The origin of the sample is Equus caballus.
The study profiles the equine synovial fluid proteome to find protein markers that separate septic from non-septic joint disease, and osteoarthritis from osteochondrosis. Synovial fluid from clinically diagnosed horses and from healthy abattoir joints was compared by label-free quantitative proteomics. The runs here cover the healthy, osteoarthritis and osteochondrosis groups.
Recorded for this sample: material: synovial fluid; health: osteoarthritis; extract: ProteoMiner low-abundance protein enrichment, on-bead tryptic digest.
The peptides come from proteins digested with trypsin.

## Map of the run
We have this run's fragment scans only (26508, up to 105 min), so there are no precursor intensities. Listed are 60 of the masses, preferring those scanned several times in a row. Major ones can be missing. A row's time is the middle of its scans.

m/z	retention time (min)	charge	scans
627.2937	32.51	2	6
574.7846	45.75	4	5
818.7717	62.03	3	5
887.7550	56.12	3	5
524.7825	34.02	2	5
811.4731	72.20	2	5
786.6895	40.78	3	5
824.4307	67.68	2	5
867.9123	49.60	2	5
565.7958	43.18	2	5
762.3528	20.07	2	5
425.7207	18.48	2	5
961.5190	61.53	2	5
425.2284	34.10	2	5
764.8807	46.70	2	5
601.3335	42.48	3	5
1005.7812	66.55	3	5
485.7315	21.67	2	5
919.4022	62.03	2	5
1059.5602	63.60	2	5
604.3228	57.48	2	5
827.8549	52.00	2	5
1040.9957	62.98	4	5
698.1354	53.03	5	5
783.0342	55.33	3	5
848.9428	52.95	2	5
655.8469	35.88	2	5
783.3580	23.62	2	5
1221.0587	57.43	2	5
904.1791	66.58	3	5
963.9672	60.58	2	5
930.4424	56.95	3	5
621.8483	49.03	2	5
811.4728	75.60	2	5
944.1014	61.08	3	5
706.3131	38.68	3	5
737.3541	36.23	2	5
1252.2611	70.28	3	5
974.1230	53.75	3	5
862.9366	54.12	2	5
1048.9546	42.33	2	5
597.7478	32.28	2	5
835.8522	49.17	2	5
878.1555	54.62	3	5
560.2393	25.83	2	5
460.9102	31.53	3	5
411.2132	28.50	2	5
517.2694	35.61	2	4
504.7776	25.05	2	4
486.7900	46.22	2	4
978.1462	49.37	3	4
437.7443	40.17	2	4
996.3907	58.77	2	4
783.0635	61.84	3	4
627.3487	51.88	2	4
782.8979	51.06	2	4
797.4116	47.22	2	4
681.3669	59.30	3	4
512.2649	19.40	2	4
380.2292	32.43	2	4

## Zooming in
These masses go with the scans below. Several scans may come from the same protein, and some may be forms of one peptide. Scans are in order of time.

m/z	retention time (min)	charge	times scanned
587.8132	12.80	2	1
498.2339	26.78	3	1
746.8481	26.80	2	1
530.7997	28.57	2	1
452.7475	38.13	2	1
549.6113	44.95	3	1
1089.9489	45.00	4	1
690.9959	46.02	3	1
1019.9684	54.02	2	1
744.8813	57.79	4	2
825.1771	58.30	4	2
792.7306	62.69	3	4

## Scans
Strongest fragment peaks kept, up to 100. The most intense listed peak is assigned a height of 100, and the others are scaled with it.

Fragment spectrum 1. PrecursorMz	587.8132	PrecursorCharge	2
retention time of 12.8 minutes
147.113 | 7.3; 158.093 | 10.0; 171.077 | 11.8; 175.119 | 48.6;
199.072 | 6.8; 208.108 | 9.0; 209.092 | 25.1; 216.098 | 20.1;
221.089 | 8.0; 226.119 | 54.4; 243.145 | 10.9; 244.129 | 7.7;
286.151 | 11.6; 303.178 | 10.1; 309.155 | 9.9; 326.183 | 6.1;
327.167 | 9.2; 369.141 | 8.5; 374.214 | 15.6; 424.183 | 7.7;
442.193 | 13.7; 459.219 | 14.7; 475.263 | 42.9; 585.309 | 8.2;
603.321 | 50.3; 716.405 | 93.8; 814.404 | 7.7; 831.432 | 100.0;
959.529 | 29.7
Assigned peaks:
158.09	y1-NH3
175.12	y1
199.07	b2-NH3
216.10	b2
243.15	internal NK
244.13	internal KD
286.15	y2-NH3
303.18	y2
326.18	b3-H2O
327.17	b3-NH3
374.21	y3
442.19	b4-NH3
459.22	b4
475.26	y4
585.31	y5-H2O
603.32	y5
716.41	y6
814.40	y7-NH3
831.43	y7
959.53	y8
Peptide: TNKDLQTAQR [0.99]
From: Complement C3 (C3, A0A9L0RG95)

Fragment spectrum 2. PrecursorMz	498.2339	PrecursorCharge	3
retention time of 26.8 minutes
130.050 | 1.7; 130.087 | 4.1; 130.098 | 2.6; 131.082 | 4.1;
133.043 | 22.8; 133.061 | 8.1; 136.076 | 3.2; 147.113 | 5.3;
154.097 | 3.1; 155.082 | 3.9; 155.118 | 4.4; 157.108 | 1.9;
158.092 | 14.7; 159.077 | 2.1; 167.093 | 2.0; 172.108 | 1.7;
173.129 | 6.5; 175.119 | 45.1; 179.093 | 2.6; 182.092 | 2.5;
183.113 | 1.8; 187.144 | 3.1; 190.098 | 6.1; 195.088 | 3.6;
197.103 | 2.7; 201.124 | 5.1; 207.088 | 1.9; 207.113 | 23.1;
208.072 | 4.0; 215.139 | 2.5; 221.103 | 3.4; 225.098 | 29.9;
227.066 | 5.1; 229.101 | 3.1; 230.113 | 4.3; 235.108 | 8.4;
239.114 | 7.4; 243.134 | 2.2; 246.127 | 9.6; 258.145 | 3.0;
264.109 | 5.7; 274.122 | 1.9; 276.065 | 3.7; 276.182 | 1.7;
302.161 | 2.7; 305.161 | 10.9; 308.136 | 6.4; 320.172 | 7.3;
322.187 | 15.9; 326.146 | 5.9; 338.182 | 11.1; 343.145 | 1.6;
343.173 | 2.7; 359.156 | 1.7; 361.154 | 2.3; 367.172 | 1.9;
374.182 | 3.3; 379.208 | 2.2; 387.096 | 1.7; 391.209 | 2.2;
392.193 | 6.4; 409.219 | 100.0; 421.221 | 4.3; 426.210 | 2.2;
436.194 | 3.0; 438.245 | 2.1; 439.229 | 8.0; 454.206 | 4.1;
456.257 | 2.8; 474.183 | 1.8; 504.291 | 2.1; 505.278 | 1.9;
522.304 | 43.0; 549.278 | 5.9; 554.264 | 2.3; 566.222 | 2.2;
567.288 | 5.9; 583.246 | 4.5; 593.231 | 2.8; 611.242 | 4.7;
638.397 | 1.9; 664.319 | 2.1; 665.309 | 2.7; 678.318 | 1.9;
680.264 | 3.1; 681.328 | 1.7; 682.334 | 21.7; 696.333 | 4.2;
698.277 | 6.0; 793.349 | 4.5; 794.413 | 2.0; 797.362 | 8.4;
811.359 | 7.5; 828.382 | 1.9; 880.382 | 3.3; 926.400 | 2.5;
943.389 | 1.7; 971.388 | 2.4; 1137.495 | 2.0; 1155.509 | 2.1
Assigned peaks:
133.04	Imm-C(cam)
157.11	y1-H2O
158.09	y1-NH3
173.13	a2
175.12	y1
183.11	b2-H2O
197.10	internal SH-CO
201.12	b2
207.09	internal SH-H2O
207.11	internal SF-CO
221.10	internal HT-H2O
225.10	internal SH
230.11	internal TQ
235.11	internal SF
239.11	internal HT
246.13	internal C[+57.0215]L-CO
274.12	internal C[+57.0215]L
276.07	internal DC[+57.0215]
305.16	y2-NH3
308.14	internal SHT-H2O
320.17	b3-H2O
322.19	y2
326.15	internal SHT
338.18	b3
343.15	internal C[+57.0215]LS-H2O
359.16	internal TQE
361.15	internal C[+57.0215]LS
367.17	internal HTQ
391.21	y3-H2O
392.19	y3-NH3
409.22	y3
421.22	b4-H2O
439.23	b4
454.21	internal SHTQ
474.18	internal TQED
504.29	y4-H2O
505.28	y4-NH3
522.30	y4
549.28	b5-H2O
567.29	b5
664.32	y5-H2O
665.31	y5-NH3
678.32	b6-H2O
682.33	y5
696.33	b6
793.35	b7-H2O
797.36	y6
811.36	b7
926.40	y7
943.39	a8
971.39	b8
1137.50	y9-H2O
1155.51	y9
Peptide: ISHTQEDC[+57.0215]LSFR [0.99]
From: Complement C3 (C3, A0A9L0RG95)

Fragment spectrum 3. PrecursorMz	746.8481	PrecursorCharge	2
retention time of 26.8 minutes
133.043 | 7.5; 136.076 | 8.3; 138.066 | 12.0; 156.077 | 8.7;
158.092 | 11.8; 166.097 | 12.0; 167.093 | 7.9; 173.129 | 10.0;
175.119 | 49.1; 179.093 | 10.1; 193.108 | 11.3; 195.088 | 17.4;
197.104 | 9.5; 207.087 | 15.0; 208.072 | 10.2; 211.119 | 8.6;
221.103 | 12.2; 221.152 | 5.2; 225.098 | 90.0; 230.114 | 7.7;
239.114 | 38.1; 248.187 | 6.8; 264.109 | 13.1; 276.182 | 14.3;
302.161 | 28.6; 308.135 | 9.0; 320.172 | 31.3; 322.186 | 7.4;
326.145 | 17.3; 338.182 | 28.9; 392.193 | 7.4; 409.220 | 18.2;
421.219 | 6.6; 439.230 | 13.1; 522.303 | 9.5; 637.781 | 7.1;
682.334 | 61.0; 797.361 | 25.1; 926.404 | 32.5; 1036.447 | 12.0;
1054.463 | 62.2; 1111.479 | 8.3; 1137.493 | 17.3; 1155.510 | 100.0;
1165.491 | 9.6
The same neutral mass as scan 2, at another charge and at about the same time. Recurring here: scan 2's y1, y2, y3, y4, y5, y6, y7 and y9.
Assigned peaks:
133.04	Imm-C(cam)
158.09	y1-NH3
173.13	a2
175.12	y1
197.10	internal SH-CO
207.09	internal SH-H2O
211.12	internal HT-CO
221.10	internal HT-H2O
225.10	internal SH
230.11	internal TQ
239.11	internal HT
308.14	internal SHT-H2O
320.17	b3-H2O
322.19	y2
326.15	internal SHT
338.18	b3
392.19	y3-NH3
409.22	y3
421.22	b4-H2O
439.23	b4
522.30	y4
637.78	y10-H2O²⁺
682.33	y5
797.36	y6
926.40	y7
1036.45	y8-H2O
1054.46	y8
1137.49	y9-H2O
1155.51	y9
Peptide: ISHTQEDC[+57.0215]LSFR [0.99]
From: Complement C3 (C3, A0A9L0RG95)

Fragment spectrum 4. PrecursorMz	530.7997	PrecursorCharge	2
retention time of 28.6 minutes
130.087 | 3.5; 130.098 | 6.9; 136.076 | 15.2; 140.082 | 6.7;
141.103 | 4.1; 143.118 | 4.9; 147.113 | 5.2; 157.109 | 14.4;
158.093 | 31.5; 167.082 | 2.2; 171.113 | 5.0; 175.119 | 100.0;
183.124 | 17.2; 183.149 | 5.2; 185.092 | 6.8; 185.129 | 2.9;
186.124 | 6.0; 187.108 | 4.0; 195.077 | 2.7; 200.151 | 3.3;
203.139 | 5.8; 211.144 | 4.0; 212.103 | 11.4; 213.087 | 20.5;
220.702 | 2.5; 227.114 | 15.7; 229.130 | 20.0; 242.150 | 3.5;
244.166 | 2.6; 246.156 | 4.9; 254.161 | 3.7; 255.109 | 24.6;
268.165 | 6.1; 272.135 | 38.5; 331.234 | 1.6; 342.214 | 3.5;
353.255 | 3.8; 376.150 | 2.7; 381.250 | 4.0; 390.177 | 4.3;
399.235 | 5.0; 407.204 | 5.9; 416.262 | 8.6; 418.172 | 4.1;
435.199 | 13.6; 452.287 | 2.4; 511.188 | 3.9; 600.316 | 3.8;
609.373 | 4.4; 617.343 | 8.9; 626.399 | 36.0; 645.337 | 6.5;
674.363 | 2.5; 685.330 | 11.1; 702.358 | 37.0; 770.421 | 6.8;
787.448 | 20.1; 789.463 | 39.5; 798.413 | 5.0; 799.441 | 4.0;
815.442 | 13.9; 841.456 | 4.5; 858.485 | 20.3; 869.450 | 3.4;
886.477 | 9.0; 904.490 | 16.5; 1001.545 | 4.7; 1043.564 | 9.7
Assigned peaks:
136.08	Imm-Y
143.12	internal LG-CO
157.11	y1-H2O
158.09	y1-NH3
171.11	internal LG
175.12	y1
183.15	internal PL-CO
185.13	internal LA
211.14	internal PL
229.13	y2-NH3
242.15	internal GLA
246.16	y2
255.11	b2-NH3
268.17	internal PLG
272.14	b2
342.21	y3-NH3
376.15	internal DYP
381.25	internal PLGL
399.24	y4-NH3
407.20	a3
416.26	y4
418.17	b3-NH3
435.20	b3
452.29	internal PLGLA
609.37	y6-NH3
617.34	a5
626.40	y6
645.34	b5
674.36	a6
685.33	b6-NH3
702.36	b6
787.45	a7
789.46	y7
798.41	b7-NH3
815.44	b7
858.49	a8
869.45	b8-NH3
886.48	b8
904.49	y8
Peptide: RDYPLGLAR [0.99]
From: Complement C3 (C3, A0A9L0RG95)

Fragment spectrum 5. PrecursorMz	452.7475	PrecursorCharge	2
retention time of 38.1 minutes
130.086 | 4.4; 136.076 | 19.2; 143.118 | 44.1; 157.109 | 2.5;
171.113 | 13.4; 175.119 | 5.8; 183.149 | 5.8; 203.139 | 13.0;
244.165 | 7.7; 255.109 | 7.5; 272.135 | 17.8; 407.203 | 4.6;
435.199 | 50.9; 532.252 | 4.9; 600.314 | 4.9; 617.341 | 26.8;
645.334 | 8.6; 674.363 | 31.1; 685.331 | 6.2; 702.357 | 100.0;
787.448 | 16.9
Against scan 4, the neutral mass is about 156.10 Da lighter. Recurring here: scan 4's b2, b3, b5 and b6.
Assigned peaks:
136.08	Imm-Y
143.12	internal LG-CO
171.11	internal LG
203.14	y2
255.11	b2-NH3
272.14	b2
407.20	a3
435.20	b3
532.25	b4
617.34	a5
645.33	b5
674.36	a6
685.33	b6-NH3
702.36	b6
Peptide: RDYPLGLA [0.99]
From: Complement C3 (C3, A0A9L0RG95)

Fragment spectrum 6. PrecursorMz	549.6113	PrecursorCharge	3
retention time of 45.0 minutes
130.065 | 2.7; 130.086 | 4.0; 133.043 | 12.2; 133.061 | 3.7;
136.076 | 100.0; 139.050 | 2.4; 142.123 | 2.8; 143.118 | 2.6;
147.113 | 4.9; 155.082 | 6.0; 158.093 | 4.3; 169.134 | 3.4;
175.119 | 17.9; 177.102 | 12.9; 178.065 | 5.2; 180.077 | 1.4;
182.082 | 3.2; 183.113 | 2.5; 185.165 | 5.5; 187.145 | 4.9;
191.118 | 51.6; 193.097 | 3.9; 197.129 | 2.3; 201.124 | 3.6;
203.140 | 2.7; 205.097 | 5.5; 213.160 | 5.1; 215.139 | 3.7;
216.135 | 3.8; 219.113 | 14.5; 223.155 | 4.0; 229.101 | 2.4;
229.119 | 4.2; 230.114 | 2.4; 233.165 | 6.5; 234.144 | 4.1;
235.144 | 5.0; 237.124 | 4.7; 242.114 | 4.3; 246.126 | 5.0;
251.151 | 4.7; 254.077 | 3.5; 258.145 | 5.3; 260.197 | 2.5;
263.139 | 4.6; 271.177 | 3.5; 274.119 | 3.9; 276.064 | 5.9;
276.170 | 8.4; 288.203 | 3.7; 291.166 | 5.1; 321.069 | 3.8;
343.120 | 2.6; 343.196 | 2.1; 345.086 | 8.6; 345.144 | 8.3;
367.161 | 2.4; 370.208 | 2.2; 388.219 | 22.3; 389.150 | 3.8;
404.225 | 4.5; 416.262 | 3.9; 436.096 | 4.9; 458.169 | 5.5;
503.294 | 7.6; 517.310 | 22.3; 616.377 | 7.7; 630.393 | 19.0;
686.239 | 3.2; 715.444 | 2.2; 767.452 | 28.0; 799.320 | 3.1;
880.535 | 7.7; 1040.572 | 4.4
Assigned peaks:
133.04	Imm-C(cam)
158.09	y1-NH3
175.12	y1
191.12	a2
219.11	b2
271.18	y2-NH3
288.20	y2
343.20	internal ITQ
389.15	internal LDC[+57.0215]
416.26	y3
436.10	internal DC[+57.0215]C[+57.0215]
517.31	y4
630.39	y5
767.45	y6
880.54	y7
1040.57	y8
Peptide: AFLDC[+57.0215]C[+57.0215]IHITQLR [0.99]
From: a variant or close relative of Complement C3 (C3, A0A9L0RG95)

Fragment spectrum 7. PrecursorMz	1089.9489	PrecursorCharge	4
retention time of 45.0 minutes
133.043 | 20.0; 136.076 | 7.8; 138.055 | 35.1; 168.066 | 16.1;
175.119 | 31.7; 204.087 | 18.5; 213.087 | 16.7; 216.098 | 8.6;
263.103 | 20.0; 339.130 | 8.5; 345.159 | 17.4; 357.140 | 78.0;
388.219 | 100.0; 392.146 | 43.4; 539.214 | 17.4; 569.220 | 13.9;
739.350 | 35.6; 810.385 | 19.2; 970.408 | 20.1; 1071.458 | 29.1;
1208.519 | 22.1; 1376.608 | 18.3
Assigned peaks:
133.04	Imm-C(cam)
175.12	y1
213.09	internal DP
216.10	internal SQ
263.10	b2
345.16	internal LC[+57.0215]A
357.14	internal PGSD
392.15	b3
539.21	b4
569.22	internal PGSDPD
739.35	y6
810.39	y7
970.41	y8
1071.46	y9
1208.52	y10
1376.61	y12
Peptide: FDEFFSQSC[+57.0215]APGSDPDSSLC[+57.0215]ALC[+57.0215]SGGSNPAHTC[+57.0215]APNSHER [0.90]
From: Transferrin (TF, F6PKE1)

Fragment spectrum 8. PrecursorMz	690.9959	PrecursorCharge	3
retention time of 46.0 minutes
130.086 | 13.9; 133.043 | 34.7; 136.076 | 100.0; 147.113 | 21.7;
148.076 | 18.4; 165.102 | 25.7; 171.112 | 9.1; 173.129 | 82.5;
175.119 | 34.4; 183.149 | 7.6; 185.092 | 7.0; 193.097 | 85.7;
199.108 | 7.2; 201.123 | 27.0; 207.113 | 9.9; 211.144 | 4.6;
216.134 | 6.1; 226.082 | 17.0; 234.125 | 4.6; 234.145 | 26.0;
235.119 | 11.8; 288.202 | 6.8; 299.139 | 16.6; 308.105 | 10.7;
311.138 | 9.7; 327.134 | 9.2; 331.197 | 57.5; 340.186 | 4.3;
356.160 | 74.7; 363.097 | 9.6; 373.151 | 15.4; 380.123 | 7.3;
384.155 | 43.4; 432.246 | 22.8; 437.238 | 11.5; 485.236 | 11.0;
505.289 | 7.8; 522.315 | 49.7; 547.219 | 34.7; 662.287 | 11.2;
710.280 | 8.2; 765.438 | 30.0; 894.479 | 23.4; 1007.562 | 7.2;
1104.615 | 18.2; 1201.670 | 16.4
Assigned peaks:
133.04	Imm-C(cam)
173.13	a2
175.12	y1
201.12	b2
288.20	y2
340.19	internal PLE
363.10	internal C[+57.0215]SD
437.24	internal PPLE
505.29	y4-NH3
522.32	y4
710.28	b6
765.44	y7
894.48	y8
1007.56	y9
1104.62	y10
1201.67	y11
Peptide: SIFC[+57.0215]SDC[+57.0215]PPLEGSVPHLR [0.99]
From: Sushi, von Willebrand factor type A, EGF and pentraxin domain-containing protein 1 (SVEP1, F6YUK8)

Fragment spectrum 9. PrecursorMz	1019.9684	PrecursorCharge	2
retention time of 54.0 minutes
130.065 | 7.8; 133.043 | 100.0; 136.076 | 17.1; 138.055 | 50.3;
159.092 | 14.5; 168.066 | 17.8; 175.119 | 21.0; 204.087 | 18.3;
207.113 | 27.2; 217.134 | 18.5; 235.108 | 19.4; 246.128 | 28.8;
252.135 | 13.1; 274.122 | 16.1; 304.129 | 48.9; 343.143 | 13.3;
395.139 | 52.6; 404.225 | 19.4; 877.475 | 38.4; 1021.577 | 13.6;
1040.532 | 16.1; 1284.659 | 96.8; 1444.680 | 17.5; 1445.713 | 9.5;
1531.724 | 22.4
Assigned peaks:
133.04	Imm-C(cam)
136.08	Imm-Y
175.12	y1
207.11	a2
235.11	b2
246.13	internal C[+57.0215]L-CO
274.12	internal C[+57.0215]L
395.14	b3
404.23	y4
877.48	y9
1040.53	y10
1284.66	y12
1444.68	y13
1531.72	y14
Peptide: SFC[+57.0215]LSC[+57.0215]PFYGTTTITGAR [0.99]
From: Sushi, von Willebrand factor type A, EGF and pentraxin domain-containing protein 1 (SVEP1, F6YUK8)

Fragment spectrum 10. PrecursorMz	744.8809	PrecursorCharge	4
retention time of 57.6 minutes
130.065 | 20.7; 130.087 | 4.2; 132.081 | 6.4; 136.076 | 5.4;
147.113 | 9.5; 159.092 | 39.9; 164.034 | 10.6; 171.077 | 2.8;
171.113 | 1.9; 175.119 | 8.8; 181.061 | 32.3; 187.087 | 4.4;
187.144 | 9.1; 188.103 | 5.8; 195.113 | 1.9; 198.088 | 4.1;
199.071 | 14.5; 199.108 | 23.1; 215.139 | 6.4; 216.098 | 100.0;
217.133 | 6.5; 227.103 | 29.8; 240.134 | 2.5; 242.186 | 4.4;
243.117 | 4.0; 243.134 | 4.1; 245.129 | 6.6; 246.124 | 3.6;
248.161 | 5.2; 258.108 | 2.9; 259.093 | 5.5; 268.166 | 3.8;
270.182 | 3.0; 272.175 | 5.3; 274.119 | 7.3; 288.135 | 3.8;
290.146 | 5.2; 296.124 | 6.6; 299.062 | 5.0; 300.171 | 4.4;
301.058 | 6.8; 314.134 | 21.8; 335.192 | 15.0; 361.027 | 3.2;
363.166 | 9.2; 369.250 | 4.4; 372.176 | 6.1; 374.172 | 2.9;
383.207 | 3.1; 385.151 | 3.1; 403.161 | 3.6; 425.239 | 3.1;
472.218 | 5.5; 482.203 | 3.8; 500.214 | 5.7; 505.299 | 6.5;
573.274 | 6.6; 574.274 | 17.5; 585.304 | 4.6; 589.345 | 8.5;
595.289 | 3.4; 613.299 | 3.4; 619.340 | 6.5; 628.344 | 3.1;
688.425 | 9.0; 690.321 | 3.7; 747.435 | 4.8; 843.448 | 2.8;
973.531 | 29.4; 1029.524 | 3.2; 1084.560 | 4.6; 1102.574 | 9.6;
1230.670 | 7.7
Assigned peaks:
130.09	y1-NH3
147.11	y1
171.11	internal GI
187.14	internal TI-CO
188.10	a2
198.09	b2-H2O
199.07	b2-NH3
199.11	internal PE-CO
215.14	internal TI
216.10	b2
217.13	internal FP-CO
227.10	internal PE
242.19	internal LK
243.13	internal IE
245.13	internal FP
246.12	internal SW-CO
248.16	y2
259.09	internal EE
272.18	internal WL-CO
274.12	internal SW
288.14	internal WT
296.12	internal PES-H2O
300.17	internal WL
314.13	internal PES
335.19	y3
363.17	b3
372.18	internal IEE
374.17	internal FPE
385.15	internal ESW-H2O
403.16	internal ESW
500.21	internal PESW
505.30	y5
613.30	internal PESWL
619.34	y6
747.44	y7
973.53	y9
1084.56	y10-H2O
1102.57	y10
1230.67	y11
Peptide: SQFPESWLWTIEELKEPEKNGISTK [0.90]
From: Complement C3 (C3, A0A9L0RG95)

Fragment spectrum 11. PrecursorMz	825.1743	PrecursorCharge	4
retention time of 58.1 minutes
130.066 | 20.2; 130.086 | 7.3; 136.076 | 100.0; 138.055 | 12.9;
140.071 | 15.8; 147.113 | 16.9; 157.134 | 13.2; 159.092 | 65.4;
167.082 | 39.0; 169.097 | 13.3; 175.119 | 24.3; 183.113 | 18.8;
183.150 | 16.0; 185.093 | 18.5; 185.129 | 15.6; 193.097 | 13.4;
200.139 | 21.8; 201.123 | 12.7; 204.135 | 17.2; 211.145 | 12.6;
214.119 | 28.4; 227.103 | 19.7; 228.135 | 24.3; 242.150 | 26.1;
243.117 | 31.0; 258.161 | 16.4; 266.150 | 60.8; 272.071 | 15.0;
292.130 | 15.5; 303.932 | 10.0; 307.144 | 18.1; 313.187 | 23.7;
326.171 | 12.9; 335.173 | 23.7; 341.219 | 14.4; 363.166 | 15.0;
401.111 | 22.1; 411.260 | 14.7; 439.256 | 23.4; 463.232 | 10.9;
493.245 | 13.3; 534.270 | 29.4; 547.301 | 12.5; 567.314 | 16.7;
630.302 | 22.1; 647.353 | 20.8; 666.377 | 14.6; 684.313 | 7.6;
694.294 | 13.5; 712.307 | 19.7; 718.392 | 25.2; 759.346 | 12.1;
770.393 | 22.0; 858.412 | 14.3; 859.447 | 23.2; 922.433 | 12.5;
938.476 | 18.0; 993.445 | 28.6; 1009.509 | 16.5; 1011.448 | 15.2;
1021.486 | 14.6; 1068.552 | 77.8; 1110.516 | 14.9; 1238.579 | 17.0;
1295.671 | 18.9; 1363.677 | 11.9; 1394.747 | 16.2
Assigned peaks:
130.09	y1-NH3
136.08	Imm-Y
147.11	y1
204.14	y2
242.15	internal IAG
292.13	internal AGY
313.19	internal LAQ
335.17	y3
363.17	internal AGYA
463.23	y4
534.27	y5
647.35	y6
718.39	y7
938.48	y9
1009.51	y10
Peptide: AGDFLEAHYNNLRRPYSVAIAGYALAQMGK selected as M+1 [0.85]
From: Complement C3 (C3, A0A9L0RG95)

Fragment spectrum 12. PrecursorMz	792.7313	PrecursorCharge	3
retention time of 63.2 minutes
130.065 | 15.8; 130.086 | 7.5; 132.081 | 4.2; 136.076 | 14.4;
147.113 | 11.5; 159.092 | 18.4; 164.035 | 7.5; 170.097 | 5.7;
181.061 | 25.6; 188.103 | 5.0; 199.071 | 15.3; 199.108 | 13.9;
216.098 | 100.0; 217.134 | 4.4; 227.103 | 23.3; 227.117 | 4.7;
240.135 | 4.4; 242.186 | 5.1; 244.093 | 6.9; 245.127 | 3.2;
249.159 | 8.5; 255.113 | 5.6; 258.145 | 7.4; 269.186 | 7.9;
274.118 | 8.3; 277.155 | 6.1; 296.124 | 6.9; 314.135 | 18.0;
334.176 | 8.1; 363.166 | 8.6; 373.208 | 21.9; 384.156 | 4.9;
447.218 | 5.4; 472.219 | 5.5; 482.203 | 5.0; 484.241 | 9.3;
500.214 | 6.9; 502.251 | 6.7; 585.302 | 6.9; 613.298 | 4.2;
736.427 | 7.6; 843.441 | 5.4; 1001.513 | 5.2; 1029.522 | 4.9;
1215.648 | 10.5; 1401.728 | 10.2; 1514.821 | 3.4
Against scan 10, this peptide measures about 600.32 Da lighter. Recurring here: scan 10's b2, b3 and y1. Shifted by that mass: that scan's y9 to 373.21 (y3 here), y10 to 502.25 (y4 here).
Assigned peaks:
130.09	y1-NH3
147.11	y1
159.09	Imm-W
188.10	a2
199.07	b2-NH3
199.11	internal PE-CO
216.10	b2
217.13	internal FP-CO
227.10	internal PE
242.19	internal LK
245.13	internal FP
258.15	y2-H2O
274.12	internal SW
296.12	internal PES-H2O
314.14	internal PES
363.17	b3
373.21	y3
484.24	y4-H2O
500.21	internal PESW
502.25	y4
613.30	internal PESWL
1001.51	y8
1215.65	y10
1401.73	y11
1514.82	y12
Peptide: SQFPESWLWTIEELKEPEK [0.99]
From: Complement C3 (C3, A0A9L0RG95)

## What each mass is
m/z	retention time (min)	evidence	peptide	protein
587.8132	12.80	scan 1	TNKDLQTAQR	Complement C3 (A0A9L0RG95)
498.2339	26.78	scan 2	ISHTQEDC[+57.0215]LSFR	Complement C3 (A0A9L0RG95)
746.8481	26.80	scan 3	ISHTQEDC[+57.0215]LSFR	Complement C3 (A0A9L0RG95)
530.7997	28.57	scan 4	RDYPLGLAR	Complement C3 (A0A9L0RG95)
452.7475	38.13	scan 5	RDYPLGLA	Complement C3 (A0A9L0RG95)
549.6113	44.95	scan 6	AFLDC[+57.0215]C[+57.0215]IHITQLR	a variant or close relative of Complement C3 (A0A9L0RG95)
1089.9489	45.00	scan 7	FDEFFSQSC[+57.0215]APGSDPDSSLC[+57.0215]ALC[+57.0215]SGGSNPAHTC[+57.0215]APNSHER	Transferrin (F6PKE1)
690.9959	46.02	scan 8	SIFC[+57.0215]SDC[+57.0215]PPLEGSVPHLR	SVEP1
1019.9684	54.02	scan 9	SFC[+57.0215]LSC[+57.0215]PFYGTTTITGAR	SVEP1
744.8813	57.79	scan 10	SQFPESWLWTIEELKEPEKNGISTK	Complement C3 (A0A9L0RG95)
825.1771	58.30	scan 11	AGDFLEAHYNNLRRPYSVAIAGYALAQMGK selected as M+1	Complement C3 (A0A9L0RG95)
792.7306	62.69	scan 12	SQFPESWLWTIEELKEPEK	Complement C3 (A0A9L0RG95)

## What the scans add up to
- Scans 1, 2, 3, 4, 5, 6, 10, 11 and 12: 8 peptides of Complement C3 (C3, A0A9L0RG95) or of its close relatives.
- Scans 8 and 9: 2 peptides of Sushi, von Willebrand factor type A, EGF and pentraxin domain-containing protein 1 (SVEP1, F6YUK8). These scans cover residues 1137-1154 and 1624-1641 of its 3570 residues.